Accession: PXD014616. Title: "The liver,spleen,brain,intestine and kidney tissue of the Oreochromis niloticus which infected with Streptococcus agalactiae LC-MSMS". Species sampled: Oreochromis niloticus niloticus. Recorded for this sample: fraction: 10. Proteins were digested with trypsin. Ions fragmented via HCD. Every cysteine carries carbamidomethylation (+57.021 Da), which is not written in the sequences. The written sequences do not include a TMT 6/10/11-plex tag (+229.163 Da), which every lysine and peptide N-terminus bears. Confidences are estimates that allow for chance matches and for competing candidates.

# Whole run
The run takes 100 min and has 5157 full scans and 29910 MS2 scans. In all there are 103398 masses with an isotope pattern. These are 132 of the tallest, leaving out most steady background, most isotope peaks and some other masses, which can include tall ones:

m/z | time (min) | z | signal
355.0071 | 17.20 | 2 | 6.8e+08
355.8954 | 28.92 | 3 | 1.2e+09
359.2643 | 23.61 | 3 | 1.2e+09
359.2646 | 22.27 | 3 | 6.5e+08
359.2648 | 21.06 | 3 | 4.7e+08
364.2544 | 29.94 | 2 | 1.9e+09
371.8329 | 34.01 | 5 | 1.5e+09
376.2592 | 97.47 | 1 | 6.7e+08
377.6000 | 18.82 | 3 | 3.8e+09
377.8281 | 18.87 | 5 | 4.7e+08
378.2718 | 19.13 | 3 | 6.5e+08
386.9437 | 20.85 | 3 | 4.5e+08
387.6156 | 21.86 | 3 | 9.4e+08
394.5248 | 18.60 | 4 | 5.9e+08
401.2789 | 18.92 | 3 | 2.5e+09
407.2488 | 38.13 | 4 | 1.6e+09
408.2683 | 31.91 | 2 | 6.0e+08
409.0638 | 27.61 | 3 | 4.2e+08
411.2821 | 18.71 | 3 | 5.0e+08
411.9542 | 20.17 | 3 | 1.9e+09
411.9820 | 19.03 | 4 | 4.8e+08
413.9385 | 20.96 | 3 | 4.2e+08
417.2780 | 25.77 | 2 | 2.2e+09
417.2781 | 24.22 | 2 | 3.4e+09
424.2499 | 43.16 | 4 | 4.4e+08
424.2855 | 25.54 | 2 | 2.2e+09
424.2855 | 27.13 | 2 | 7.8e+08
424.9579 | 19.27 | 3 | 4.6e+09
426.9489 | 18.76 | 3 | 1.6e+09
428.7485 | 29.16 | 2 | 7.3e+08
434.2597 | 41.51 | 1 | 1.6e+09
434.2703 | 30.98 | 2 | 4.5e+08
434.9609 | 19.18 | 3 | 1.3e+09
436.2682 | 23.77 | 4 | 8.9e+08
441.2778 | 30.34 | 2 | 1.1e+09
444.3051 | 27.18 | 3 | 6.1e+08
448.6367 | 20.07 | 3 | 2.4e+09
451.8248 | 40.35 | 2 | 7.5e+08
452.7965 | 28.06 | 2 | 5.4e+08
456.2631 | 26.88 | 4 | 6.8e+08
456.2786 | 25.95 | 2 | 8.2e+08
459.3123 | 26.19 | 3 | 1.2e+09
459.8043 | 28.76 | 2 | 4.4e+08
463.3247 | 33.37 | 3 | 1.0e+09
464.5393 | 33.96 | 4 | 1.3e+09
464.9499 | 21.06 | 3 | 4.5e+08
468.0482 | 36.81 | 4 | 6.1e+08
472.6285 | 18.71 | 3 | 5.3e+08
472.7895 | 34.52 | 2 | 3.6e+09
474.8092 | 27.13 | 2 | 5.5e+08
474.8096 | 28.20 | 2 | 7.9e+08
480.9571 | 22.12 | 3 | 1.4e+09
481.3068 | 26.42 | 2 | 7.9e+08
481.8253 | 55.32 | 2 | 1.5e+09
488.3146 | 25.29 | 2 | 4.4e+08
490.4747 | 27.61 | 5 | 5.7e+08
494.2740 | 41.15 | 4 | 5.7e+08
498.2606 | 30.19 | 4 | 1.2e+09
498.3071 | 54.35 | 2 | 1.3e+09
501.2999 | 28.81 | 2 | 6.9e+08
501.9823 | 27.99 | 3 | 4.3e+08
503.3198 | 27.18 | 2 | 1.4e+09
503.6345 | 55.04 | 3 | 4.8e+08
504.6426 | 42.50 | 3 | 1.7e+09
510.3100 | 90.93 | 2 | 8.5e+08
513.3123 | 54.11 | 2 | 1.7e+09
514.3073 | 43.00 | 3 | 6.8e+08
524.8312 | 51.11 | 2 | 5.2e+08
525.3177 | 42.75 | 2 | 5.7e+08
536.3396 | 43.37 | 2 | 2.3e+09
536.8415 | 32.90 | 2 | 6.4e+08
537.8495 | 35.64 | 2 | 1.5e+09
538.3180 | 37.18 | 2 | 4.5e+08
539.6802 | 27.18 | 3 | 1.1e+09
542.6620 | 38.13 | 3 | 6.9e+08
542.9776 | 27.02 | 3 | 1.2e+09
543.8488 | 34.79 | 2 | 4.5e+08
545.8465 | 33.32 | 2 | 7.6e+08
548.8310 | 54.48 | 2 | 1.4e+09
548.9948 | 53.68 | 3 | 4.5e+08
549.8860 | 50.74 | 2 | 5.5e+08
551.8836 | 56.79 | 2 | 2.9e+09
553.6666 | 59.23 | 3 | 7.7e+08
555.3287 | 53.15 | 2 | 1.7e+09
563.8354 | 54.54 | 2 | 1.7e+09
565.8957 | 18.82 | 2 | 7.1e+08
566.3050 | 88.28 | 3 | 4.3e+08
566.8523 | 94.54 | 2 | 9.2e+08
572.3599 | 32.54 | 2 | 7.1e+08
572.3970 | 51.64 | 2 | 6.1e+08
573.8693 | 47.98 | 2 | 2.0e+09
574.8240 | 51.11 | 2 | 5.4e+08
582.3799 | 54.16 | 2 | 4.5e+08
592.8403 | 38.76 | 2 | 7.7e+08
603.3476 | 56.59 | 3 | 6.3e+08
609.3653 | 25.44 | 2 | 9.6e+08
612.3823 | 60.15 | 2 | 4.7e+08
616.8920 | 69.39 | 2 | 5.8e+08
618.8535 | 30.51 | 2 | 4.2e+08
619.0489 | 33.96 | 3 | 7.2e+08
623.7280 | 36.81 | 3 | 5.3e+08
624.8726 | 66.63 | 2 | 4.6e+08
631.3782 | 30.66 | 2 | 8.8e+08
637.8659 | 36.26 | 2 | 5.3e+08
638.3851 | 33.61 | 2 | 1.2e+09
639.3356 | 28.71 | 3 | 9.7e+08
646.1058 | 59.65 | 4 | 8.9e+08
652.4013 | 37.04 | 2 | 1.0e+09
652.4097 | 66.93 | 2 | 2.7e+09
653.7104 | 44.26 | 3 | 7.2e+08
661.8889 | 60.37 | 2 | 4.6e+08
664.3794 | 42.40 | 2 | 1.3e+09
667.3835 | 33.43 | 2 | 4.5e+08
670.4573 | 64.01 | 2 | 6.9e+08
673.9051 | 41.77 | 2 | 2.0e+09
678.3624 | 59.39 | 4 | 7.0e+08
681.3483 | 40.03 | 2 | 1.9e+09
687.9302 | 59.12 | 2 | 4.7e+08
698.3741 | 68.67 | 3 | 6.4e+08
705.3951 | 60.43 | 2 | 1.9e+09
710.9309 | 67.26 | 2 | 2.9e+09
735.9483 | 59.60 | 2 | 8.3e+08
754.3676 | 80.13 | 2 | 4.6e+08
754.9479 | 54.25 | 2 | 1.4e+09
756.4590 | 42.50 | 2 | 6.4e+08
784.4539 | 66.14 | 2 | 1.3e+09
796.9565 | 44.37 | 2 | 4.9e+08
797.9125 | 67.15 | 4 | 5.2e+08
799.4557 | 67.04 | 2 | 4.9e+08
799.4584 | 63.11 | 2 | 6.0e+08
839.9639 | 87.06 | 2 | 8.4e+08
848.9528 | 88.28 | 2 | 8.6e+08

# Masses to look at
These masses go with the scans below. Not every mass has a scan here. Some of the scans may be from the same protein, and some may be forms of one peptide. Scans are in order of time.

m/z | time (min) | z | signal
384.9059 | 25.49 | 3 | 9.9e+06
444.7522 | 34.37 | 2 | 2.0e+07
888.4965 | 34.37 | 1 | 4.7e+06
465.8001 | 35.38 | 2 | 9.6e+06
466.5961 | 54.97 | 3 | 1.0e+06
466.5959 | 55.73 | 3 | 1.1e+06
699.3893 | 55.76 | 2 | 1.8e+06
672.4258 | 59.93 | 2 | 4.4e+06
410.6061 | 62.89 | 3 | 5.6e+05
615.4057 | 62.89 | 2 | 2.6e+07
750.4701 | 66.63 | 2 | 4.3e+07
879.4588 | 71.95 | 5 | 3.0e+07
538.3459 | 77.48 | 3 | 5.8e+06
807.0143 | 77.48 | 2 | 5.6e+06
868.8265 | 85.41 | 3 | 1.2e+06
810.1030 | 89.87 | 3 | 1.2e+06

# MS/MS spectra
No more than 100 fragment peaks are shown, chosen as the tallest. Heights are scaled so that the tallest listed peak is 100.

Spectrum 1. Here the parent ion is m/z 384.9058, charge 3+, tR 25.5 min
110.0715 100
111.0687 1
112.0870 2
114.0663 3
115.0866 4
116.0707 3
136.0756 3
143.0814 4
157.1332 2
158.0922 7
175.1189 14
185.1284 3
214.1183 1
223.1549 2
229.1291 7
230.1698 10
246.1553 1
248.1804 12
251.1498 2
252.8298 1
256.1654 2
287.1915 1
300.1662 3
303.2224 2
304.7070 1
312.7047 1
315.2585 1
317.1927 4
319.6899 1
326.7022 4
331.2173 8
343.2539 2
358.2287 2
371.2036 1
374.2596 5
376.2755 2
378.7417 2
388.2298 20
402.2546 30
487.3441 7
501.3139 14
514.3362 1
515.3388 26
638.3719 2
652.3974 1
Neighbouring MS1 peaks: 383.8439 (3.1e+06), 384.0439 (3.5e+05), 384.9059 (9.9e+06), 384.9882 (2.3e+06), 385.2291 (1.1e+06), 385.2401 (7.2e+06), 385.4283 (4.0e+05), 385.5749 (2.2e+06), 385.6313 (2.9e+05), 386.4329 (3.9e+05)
Interpreted peaks:
- 110.0715: H immonium
- 402.2546: b2
- 515.3388: b3
- 388.2298: y4
- 175.1189: y1
- 501.3139: y5
- 230.1698: tag ion
- 331.2173: b1
- 158.0922: y1-NH3
- 487.3441: a3
- 229.1291: y2-NH3
- 374.2596: a2
- 326.7022: b4 2+
- 317.1927: y3
- 143.0814: int. AA
- 115.0866: int. AA-CO
- 185.1284: int. AI
- 300.1662: y3-NH3
- 223.1549: int. IH-CO
- 251.1498: int. IH
- 112.0870: R-NH3 immonium
- 157.1332: int. AI-CO
- 638.3719: y6
- 303.2224: a1
- 256.1654: int. LAA
- 371.2036: y4-NH3
- 652.3974: b4
- 319.6899: y6 2+
- 246.1553: y2
- 214.1183: int. AAA
Hits:
#1 TAIHLAAAR (secure)
Source protein: Ankyrin repeat domain 44 (ANKRD44, A0A669BDE2)

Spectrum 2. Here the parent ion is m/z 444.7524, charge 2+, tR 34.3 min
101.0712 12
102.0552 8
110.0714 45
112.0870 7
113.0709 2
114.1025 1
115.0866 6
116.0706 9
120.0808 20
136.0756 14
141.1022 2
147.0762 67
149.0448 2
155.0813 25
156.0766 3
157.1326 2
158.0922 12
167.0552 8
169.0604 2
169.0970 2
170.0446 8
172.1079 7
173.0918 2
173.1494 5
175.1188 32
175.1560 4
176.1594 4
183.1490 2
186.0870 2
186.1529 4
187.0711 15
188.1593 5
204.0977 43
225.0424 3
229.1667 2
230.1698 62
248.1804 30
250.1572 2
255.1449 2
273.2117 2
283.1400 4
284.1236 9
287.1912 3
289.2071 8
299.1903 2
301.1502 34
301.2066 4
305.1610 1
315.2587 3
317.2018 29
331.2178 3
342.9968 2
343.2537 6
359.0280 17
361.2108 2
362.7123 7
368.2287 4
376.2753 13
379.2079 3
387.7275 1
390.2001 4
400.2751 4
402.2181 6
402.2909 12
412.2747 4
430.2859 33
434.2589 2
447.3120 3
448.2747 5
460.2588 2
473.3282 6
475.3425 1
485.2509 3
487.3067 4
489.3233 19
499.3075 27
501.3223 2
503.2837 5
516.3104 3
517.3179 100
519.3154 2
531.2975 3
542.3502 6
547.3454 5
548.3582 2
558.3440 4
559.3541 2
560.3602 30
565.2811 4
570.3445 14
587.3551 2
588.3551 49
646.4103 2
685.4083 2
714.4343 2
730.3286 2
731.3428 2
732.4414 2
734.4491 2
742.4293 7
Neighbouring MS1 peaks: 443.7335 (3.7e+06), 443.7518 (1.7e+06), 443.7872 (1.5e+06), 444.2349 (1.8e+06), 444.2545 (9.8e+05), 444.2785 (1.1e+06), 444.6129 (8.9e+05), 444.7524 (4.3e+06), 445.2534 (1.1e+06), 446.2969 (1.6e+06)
Interpreted peaks:
- 517.3179: b3
- 147.0762: y1
- 230.1698: tag ion
- 588.3551: b4
- 204.0977: y2
- 301.1502: y3
- 430.2859: b2
- 560.3602: a4
- 317.2018: b1
- 499.3075: b3-H2O
- 155.0813: int. PG
- 489.3233: a3
- 187.0711: y2-NH3
- 570.3445: b4-H2O
- 101.0712: Q immonium
- 402.2909: a2
- 284.1236: y3-NH3
- 289.2071: a1
- 742.4293: b6
- 412.2747: b2-H2O
- 283.1400: y3-H2O
- 714.4343: a6
- 186.0870: y2-H2O
- 685.4083: b5
- 169.0970: int. AP
- 141.1022: int. AP-CO
Hits:
#1 SLSAPGQ (secure)
Source protein: Actin-related protein 2/3 complex subunit 3 (ARPC3, A0A669CGN4)

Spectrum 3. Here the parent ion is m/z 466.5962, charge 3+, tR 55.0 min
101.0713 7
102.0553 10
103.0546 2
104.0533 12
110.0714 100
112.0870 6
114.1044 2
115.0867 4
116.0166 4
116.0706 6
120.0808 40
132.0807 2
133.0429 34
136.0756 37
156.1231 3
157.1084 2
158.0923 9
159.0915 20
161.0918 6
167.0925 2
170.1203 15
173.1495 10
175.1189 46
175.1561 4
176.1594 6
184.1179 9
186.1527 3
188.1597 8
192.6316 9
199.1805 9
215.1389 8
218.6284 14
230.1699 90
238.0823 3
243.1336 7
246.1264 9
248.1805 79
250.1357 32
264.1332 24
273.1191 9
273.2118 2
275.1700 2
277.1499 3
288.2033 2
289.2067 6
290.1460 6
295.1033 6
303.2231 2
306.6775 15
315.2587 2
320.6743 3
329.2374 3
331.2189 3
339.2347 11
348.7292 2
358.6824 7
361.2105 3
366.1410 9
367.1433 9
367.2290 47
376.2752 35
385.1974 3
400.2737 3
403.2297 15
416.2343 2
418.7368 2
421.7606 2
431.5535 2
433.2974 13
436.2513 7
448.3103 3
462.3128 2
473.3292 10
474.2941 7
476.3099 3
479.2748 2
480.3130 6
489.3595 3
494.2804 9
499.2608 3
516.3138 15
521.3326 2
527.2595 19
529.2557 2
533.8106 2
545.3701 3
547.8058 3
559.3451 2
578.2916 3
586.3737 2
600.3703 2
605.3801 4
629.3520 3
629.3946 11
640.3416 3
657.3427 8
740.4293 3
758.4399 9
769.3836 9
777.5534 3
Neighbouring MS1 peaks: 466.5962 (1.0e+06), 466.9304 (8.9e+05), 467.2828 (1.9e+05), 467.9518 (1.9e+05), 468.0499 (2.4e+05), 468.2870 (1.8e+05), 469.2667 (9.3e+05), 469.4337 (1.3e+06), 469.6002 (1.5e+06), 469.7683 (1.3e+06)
Interpreted peaks:
- 110.0714: H immonium
- 230.1699: tag ion
- 367.2290: b1
- 175.1189: y1
- 133.0429: C(cam) immonium
- 264.1332: b2 2+
- 527.2595: b2
- 516.3138: y4
- 403.2297: y3
- 629.3946: y5
- 339.2347: a1
- 102.0553: E immonium
- 184.1179: b1 2+
- 273.1191: y2-NH3
- 769.3836: b4
- 158.0923: y1-NH3
- 758.4399: y6
- 112.0870: R-NH3 immonium
- 290.1460: y2
- 640.3416: b3
- 320.6743: b3 2+
- 385.1974: b4 2+
- 499.2608: a2
- 740.4293: y6-H2O
- 157.1084: y1-H2O
Hits:
#1 HCLELLLDR (secure)
Source protein: Ankyrin repeat domain 44 (ANKRD44, A0A669BDE2)

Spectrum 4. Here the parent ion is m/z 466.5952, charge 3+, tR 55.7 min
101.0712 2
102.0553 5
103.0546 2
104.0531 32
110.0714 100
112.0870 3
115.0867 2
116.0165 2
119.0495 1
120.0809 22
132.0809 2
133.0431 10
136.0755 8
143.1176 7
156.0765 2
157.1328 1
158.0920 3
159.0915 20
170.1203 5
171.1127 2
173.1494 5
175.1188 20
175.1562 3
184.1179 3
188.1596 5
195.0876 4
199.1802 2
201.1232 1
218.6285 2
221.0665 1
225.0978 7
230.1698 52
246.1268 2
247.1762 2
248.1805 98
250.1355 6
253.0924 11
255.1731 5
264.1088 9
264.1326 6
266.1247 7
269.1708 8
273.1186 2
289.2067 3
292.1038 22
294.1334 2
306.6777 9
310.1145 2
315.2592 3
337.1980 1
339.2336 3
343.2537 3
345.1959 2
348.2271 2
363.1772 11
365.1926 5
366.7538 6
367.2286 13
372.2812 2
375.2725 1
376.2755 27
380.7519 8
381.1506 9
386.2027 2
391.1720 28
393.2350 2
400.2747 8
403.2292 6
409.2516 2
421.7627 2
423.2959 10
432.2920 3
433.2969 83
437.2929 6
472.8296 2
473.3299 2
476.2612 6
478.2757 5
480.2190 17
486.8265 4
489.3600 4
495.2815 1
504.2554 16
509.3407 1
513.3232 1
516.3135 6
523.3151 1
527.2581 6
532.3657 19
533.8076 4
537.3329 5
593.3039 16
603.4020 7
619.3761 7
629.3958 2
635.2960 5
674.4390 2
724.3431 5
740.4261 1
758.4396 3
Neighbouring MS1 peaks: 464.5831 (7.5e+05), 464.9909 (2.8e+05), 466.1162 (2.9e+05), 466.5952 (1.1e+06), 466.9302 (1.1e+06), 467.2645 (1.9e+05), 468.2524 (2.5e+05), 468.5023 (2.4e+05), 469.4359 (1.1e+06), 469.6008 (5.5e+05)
Same precursor as scan 3. Shared peaks include that scan's b1 2+, b2, b2 2+, y1, y3, y4, y5 and y6.
Interpreted peaks:
- 110.0714: H immonium
- 230.1698: tag ion
- 175.1188: y1
- 367.2286: b1
- 133.0431: C(cam) immonium
- 527.2581: b2
- 516.3135: y4
- 264.1326: b2 2+
- 403.2292: y3
- 102.0553: E immonium
- 758.4396: y6
- 158.0920: y1-NH3
- 339.2336: a1
- 184.1179: b1 2+
- 112.0870: R-NH3 immonium
- 386.2027: y3-NH3
- 629.3958: y5
- 273.1186: y2-NH3
- 740.4261: y6-H2O
Hits:
#1 HCLELLLDR (secure)
Source protein: Ankyrin repeat domain 44 (ANKRD44, A0A669BDE2)

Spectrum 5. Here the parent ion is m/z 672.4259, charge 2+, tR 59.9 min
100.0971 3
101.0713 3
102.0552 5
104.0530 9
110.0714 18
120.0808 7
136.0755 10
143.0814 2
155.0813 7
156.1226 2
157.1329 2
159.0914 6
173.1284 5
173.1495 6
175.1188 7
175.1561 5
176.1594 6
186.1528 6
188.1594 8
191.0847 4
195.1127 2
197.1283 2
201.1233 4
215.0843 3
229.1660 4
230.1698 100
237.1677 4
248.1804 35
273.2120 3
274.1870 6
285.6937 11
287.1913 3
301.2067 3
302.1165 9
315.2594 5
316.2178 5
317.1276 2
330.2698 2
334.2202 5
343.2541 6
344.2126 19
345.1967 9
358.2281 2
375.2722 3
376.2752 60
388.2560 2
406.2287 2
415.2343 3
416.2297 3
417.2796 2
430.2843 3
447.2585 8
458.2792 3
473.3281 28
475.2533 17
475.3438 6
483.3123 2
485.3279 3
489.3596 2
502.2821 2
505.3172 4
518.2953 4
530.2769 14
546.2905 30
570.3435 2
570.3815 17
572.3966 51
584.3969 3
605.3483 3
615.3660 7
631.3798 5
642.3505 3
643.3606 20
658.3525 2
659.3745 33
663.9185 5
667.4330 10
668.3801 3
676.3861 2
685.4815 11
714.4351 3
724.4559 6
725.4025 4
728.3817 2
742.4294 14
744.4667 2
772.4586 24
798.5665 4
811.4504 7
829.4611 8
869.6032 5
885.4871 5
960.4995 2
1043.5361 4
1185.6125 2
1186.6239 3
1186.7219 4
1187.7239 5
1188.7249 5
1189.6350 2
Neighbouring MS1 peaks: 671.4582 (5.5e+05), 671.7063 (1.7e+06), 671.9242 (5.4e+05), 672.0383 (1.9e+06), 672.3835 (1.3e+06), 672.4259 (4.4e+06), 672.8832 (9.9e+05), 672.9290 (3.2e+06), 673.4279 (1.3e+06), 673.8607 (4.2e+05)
Interpreted peaks:
- 230.1698: tag ion
- 376.2752: y1
- 572.3966: y3
- 659.3745: b4
- 546.2905: b3
- 772.4586: b5
- 344.2126: b1
- 475.2533: b2
- 685.4815: y4
- 104.0530: M immonium
- 447.2585: a2
- 475.3438: y2
- 663.9185: precursor-NH3 2+
- 316.2178: a1
- 631.3798: a4
- 869.6032: y6
- 518.2953: a3
- 798.5665: y5
- 642.3505: b4-NH3
- 744.4667: a5
Hits:
#1 NMALLPVK (secure)
Source protein: Actin-related protein 2/3 complex subunit 3 (ARPC3, A0A669CGN4)

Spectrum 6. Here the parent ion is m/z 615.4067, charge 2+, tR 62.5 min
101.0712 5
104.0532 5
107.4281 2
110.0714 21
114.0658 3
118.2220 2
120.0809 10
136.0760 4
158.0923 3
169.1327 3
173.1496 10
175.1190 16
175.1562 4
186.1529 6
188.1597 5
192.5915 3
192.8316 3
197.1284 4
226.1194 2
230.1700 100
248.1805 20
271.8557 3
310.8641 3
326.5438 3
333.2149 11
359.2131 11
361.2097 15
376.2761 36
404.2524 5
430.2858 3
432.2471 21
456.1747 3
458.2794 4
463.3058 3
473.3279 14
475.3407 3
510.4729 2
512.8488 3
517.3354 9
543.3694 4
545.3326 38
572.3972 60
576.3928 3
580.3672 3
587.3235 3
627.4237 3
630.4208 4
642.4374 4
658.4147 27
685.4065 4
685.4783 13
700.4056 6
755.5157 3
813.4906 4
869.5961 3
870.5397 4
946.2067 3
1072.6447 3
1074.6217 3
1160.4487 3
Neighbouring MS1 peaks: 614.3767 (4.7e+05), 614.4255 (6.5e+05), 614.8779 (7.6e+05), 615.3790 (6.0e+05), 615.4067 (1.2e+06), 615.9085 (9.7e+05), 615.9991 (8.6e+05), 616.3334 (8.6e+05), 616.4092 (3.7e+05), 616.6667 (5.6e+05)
Relative to scan 5, this peptide measures about 114.04 Da lighter. The peaks in common include that scan's y1, y2, y3, y4 and y6. Moved by the same mass: scan 5's b2 to 361.2097 (b1 here), b3 to 432.2471 (b2 here), b4 to 545.3326 (b3 here), b5 to 658.4147 (b4 here).
Interpreted peaks:
- 230.1700: tag ion
- 572.3972: y3
- 545.3326: b3
- 376.2761: y1
- 658.4147: b4
- 432.2471: b2
- 361.2097: b1
- 685.4783: y4
- 333.2149: a1
- 517.3354: a3
- 404.2524: a2
- 104.0532: M immonium
- 197.1284: int. PV
- 630.4208: a4
- 869.5961: y6
- 475.3407: y2
- 169.1327: int. PV-CO
Hits:
#1 MALLPVK (secure)
Source protein: Actin-related protein 2/3 complex subunit 3 (ARPC3, A0A669CGN4)

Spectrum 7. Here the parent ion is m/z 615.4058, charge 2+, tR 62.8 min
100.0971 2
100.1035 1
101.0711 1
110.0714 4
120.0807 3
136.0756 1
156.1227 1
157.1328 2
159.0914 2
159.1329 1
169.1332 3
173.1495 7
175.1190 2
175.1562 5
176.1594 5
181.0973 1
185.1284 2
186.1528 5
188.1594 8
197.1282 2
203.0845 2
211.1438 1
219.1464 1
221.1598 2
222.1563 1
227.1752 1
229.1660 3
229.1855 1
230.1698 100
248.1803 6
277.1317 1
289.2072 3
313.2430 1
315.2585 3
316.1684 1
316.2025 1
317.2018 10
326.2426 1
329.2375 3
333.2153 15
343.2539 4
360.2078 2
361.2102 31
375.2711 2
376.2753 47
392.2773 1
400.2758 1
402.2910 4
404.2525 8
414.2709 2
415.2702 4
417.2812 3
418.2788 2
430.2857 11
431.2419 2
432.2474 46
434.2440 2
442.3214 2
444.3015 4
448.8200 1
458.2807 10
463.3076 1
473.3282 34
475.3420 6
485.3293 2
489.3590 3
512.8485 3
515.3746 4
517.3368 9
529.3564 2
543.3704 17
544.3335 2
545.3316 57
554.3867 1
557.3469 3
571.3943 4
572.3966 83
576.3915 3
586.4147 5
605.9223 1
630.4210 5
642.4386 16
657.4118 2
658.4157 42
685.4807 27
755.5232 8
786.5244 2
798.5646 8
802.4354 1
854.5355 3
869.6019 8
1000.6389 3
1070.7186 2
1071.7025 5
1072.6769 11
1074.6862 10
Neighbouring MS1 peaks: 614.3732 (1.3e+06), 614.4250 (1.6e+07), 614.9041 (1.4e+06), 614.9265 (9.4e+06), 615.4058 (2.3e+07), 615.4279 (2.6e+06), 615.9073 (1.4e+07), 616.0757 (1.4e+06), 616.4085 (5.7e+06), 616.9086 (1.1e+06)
Same precursor as scan 6 and at about the same time. The peaks in common include scan 6's b2, b3, b4, y1, y2, y3, y4 and y6.
Interpreted peaks:
- 230.1698: tag ion
- 572.3966: y3
- 545.3316: b3
- 376.2753: y1
- 432.2474: b2
- 658.4157: b4
- 361.2102: b1
- 685.4807: y4
- 333.2153: a1
- 517.3368: a3
- 869.6019: y6
- 404.2525: a2
- 798.5646: y5
- 475.3420: y2
- 630.4210: a4
- 169.1332: int. PV-CO
- 854.5355: b6
- 157.1328: int. AL-CO
- 185.1284: int. AL
- 197.1282: int. PV
- 554.3867: y3-H2O
- 211.1438: int. LP
- 227.1752: int. LL
Hits:
#1 MALLPVK (secure)
Source protein: Actin-related protein 2/3 complex subunit 3 (ARPC3, A0A669CGN4)

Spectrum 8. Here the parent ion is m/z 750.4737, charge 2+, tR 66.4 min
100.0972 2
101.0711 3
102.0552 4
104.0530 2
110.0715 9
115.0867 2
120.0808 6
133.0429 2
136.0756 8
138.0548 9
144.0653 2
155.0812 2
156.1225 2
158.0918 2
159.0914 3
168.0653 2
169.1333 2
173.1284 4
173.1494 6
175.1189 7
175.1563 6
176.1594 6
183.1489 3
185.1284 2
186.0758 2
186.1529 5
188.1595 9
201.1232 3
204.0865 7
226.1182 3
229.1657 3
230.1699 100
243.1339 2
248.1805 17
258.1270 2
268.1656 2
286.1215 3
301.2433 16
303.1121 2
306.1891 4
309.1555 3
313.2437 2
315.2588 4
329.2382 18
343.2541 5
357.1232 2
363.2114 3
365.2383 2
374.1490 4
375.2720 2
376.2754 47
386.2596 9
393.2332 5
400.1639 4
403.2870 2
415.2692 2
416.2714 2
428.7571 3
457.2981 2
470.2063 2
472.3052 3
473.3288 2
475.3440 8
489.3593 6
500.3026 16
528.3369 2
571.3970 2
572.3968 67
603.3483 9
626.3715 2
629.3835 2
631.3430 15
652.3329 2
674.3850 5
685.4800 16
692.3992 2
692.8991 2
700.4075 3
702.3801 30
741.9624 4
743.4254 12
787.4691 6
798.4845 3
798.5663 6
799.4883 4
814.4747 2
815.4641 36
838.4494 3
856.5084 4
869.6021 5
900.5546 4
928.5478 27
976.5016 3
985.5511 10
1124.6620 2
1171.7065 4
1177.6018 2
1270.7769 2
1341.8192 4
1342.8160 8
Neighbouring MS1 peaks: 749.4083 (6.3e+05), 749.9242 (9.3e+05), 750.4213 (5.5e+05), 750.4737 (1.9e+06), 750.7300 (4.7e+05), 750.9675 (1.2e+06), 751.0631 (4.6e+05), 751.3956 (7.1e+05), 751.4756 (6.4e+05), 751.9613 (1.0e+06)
Relative to scan 5, the neutral mass is about 156.10 Da heavier. The peaks in common include that scan's y1, y2, y3, y4, y5 and y6. Moved by the same mass: that scan's b1 to 500.3026 (b3 here), b2 to 631.3430 (b4 here), b3 to 702.3801 (b5 here), b4 to 815.4641 (b6 here), b5 to 928.5478 (b7 here).
Interpreted peaks:
- 230.1699: tag ion
- 572.3968: y3
- 376.2754: y1
- 815.4641: b6
- 702.3801: b5
- 928.5478: b7
- 329.2382: b1
- 685.4800: y4
- 301.2433: a1
- 500.3026: b3
- 631.3430: b4
- 603.3483: a4
- 386.2596: b2
- 475.3440: y2
- 798.5663: y5
- 787.4691: a6
- 869.6021: y6
- 674.3850: a5
- 741.9624: precursor-NH3 2+
- 1171.7065: y9
- 900.5546: a7
- 374.1490: int. GNMA
- 472.3052: a3
- 1124.6620: b9
- 104.0530: M immonium
- 303.1121: int. GNM
- 185.1284: int. AL
Hits:
#1 VGNMALLPVK (secure)
Source protein: Actin-related protein 2/3 complex subunit 3 (ARPC3, A0A669CGN4)

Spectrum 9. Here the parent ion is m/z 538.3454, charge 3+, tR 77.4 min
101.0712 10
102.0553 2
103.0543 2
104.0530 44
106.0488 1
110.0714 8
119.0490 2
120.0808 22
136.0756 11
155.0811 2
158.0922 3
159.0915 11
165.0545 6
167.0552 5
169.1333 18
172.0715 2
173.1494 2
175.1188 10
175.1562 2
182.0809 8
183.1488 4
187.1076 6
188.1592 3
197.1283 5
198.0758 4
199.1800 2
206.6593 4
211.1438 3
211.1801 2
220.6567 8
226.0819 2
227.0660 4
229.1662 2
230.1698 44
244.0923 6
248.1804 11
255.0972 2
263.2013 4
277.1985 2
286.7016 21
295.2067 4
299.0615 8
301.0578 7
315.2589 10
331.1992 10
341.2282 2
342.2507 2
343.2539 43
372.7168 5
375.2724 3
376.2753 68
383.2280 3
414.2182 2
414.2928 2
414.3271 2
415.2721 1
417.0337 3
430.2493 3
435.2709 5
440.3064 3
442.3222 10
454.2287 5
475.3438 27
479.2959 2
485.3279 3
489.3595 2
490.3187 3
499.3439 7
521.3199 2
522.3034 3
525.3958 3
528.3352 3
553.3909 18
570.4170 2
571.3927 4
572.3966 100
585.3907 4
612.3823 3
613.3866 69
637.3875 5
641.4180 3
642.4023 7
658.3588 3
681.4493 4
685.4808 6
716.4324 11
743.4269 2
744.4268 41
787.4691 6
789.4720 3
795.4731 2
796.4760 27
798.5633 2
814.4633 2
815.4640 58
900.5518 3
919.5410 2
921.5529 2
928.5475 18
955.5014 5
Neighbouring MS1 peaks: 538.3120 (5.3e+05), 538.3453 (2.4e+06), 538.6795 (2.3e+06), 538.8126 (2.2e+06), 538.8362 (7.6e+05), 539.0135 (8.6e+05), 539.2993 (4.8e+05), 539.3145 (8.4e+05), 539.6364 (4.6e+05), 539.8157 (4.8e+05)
Against scan 8, the neutral mass is about 113.08 Da heavier. Shared peaks include scan 8's y1, y2, y3, y4 and y5. Moved by the same mass: that scan's b1 to 442.3222 (b2 here), b2 to 499.3439 (b3 here), b3 to 613.3866 (b4 here), b4 to 744.4268 (b5 here), b5 to 815.4640 (b6 here).
Interpreted peaks:
- 572.3966: y3
- 613.3866: b4
- 376.2753: y1
- 815.4640: b6
- 230.1698: tag ion
- 104.0530: M immonium
- 343.2539: b1
- 744.4268: b5
- 475.3438: y2
- 286.7016: y3 2+
- 169.1333: int. PV-CO
- 928.5475: b7
- 716.4324: a5
- 442.3222: b2
- 315.2589: a1
- 499.3439: b3
- 685.4808: y4
- 787.4691: a6
- 197.1283: int. PV
- 183.1488: int. LP-CO
- 585.3907: a4
- 900.5518: a7
- 211.1438: int. LP
- 798.5633: y5
- 414.3271: a2
- 172.0715: int. GN
Hits:
#1 LVGNMALLPVK (secure)
Source protein: Actin-related protein 2/3 complex subunit 3 (ARPC3, A0A669CGN4)

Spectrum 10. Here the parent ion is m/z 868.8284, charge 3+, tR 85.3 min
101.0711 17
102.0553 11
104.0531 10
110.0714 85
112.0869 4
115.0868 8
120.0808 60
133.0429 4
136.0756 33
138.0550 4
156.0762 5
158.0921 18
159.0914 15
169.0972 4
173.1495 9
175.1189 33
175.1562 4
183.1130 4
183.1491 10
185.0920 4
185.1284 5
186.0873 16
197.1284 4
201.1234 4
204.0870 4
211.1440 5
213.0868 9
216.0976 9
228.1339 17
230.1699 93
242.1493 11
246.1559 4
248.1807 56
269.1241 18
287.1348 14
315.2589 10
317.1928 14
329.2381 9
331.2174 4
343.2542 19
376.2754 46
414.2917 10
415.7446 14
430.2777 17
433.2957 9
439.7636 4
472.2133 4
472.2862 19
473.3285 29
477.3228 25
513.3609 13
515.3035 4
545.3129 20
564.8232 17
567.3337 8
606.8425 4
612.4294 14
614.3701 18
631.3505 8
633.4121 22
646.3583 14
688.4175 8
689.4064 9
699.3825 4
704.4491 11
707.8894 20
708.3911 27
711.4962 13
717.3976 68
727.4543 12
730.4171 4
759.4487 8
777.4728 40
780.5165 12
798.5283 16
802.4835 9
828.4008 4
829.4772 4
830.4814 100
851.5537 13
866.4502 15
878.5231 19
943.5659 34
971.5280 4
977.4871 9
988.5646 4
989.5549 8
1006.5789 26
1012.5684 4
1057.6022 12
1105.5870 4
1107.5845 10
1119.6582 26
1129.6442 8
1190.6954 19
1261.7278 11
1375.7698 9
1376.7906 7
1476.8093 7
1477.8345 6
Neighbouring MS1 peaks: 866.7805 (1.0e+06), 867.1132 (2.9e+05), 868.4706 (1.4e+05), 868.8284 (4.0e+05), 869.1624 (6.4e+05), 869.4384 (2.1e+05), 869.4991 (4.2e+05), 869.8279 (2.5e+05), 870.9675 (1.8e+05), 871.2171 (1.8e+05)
Interpreted peaks:
- 830.4814: b6
- 230.1699: tag ion
- 110.0714: H immonium
- 717.3976: b5
- 777.4728: y7
- 943.5659: b7
- 175.1189: y1
- 1006.5789: y9
- 1119.6582: y10
- 545.3129: b3
- 1190.6954: y11
- 878.5231: y8
- 343.2542: b1
- 158.0921: y1-NH3
- 269.1241: int. NAT-H2O
- 430.2777: y4
- 101.0711: Q immonium
- 317.1928: y3
- 287.1348: int. NAT
- 646.3583: b4
- 1057.6022: b8
- 1261.7278: y12
- 315.2589: a1
- 802.4835: a6
- 1375.7698: y13
- 689.4064: a5
- 567.3337: y5
- 989.5549: y9-NH3
- 699.3825: b5-H2O
- 988.5646: y9-H2O
- 246.1559: y2
- 112.0869: R-NH3 immonium
- 439.7636: y8 2+
Hits:
#1 LSDTALINATNAALQTPLHLAAR (secure)
Source protein: Ankyrin repeat domain 44 (ANKRD44, A0A669BDE2)

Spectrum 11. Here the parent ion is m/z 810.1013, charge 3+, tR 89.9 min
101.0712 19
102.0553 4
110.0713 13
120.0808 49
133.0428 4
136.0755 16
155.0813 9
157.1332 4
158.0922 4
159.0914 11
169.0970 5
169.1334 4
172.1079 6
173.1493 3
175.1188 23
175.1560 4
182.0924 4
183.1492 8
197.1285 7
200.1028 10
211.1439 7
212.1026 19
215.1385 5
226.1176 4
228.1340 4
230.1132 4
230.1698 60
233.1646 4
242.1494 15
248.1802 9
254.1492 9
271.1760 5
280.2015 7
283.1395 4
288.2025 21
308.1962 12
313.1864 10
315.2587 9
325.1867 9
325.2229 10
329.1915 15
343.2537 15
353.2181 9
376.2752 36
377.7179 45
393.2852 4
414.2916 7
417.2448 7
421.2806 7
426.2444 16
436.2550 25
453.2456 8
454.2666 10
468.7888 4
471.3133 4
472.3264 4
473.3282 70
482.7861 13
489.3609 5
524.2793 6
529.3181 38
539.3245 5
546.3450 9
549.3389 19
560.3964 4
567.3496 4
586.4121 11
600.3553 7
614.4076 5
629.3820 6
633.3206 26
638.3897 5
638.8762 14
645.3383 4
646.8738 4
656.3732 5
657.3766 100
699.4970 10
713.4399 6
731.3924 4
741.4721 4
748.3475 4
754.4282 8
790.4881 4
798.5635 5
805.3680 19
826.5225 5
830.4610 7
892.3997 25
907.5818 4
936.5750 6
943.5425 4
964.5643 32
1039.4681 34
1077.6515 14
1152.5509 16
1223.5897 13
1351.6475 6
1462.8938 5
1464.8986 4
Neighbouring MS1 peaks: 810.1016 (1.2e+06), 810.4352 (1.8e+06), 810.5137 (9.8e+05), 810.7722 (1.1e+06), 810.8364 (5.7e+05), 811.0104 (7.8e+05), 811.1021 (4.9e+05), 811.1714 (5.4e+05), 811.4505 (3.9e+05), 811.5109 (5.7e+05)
Interpreted peaks:
- 657.3766: b4
- 230.1698: tag ion
- 120.0808: F immonium
- 529.3181: b3
- 1039.4681: y9
- 964.5643: b7
- 633.3206: y5
- 892.3997: y8
- 436.2550: int. QPPL
- 175.1188: y1
- 288.2025: y2
- 805.3680: y7
- 101.0712: Q immonium
- 549.3389: int. PPLIQ
- 1152.5509: y10
- 343.2537: b1
- 1077.6515: b8
- 1223.5897: y11
- 308.1962: int. PPL
- 313.1864: int. IQA
- 315.2587: a1
- 754.4282: b5
- 414.2916: b2
- 421.2806: int. PPLI
- 417.2448: y3
- 936.5750: a7
- 1351.6475: y12
- 629.3820: a4
- 271.1760: y2-NH3
- 158.0922: y1-NH3
- 748.3475: y6
- 102.0553: E immonium
Hits:
#1 LADQPPLIQAIFSGDSEEIR (secure)
Source protein: Ankyrin repeat domain 44 (ANKRD44, A0A669BDE2)

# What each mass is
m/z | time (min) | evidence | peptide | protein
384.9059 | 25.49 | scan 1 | TAIHLAAAR | ANKRD44
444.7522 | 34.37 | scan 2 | SLSAPGQ | ARPC3
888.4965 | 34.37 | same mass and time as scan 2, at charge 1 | SLSAPGQ | ARPC3
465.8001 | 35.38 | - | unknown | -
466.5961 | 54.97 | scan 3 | HCLELLLDR | ANKRD44
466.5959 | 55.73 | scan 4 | HCLELLLDR | ANKRD44
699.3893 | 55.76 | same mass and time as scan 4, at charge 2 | HCLELLLDR | ANKRD44
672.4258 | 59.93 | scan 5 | NMALLPVK | ARPC3
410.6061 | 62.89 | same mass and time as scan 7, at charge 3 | MALLPVK | ARPC3
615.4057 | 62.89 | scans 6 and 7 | MALLPVK | ARPC3
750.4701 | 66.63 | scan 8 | VGNMALLPVK | ARPC3
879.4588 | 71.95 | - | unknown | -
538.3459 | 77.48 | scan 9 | LVGNMALLPVK | ARPC3
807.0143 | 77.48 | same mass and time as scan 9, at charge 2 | LVGNMALLPVK | ARPC3
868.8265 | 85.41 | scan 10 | LSDTALINATNAALQTPLHLAAR | ANKRD44
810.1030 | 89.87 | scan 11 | LADQPPLIQAIFSGDSEEIR | ANKRD44

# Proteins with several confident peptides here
- Scans 1, 3, 4, 10 and 11: 4 peptides of Ankyrin repeat domain 44 (ANKRD44, A0A669BDE2). These scans cover residues 6-25, 556-564, 748-756 and 938-960 of its 1006 residues.
- Scans 2, 5, 6, 7, 8 and 9: 5 peptides of Actin-related protein 2/3 complex subunit 3 (ARPC3, A0A669CGN4). These scans cover residues 25-35 and 180-186 of its 186 residues.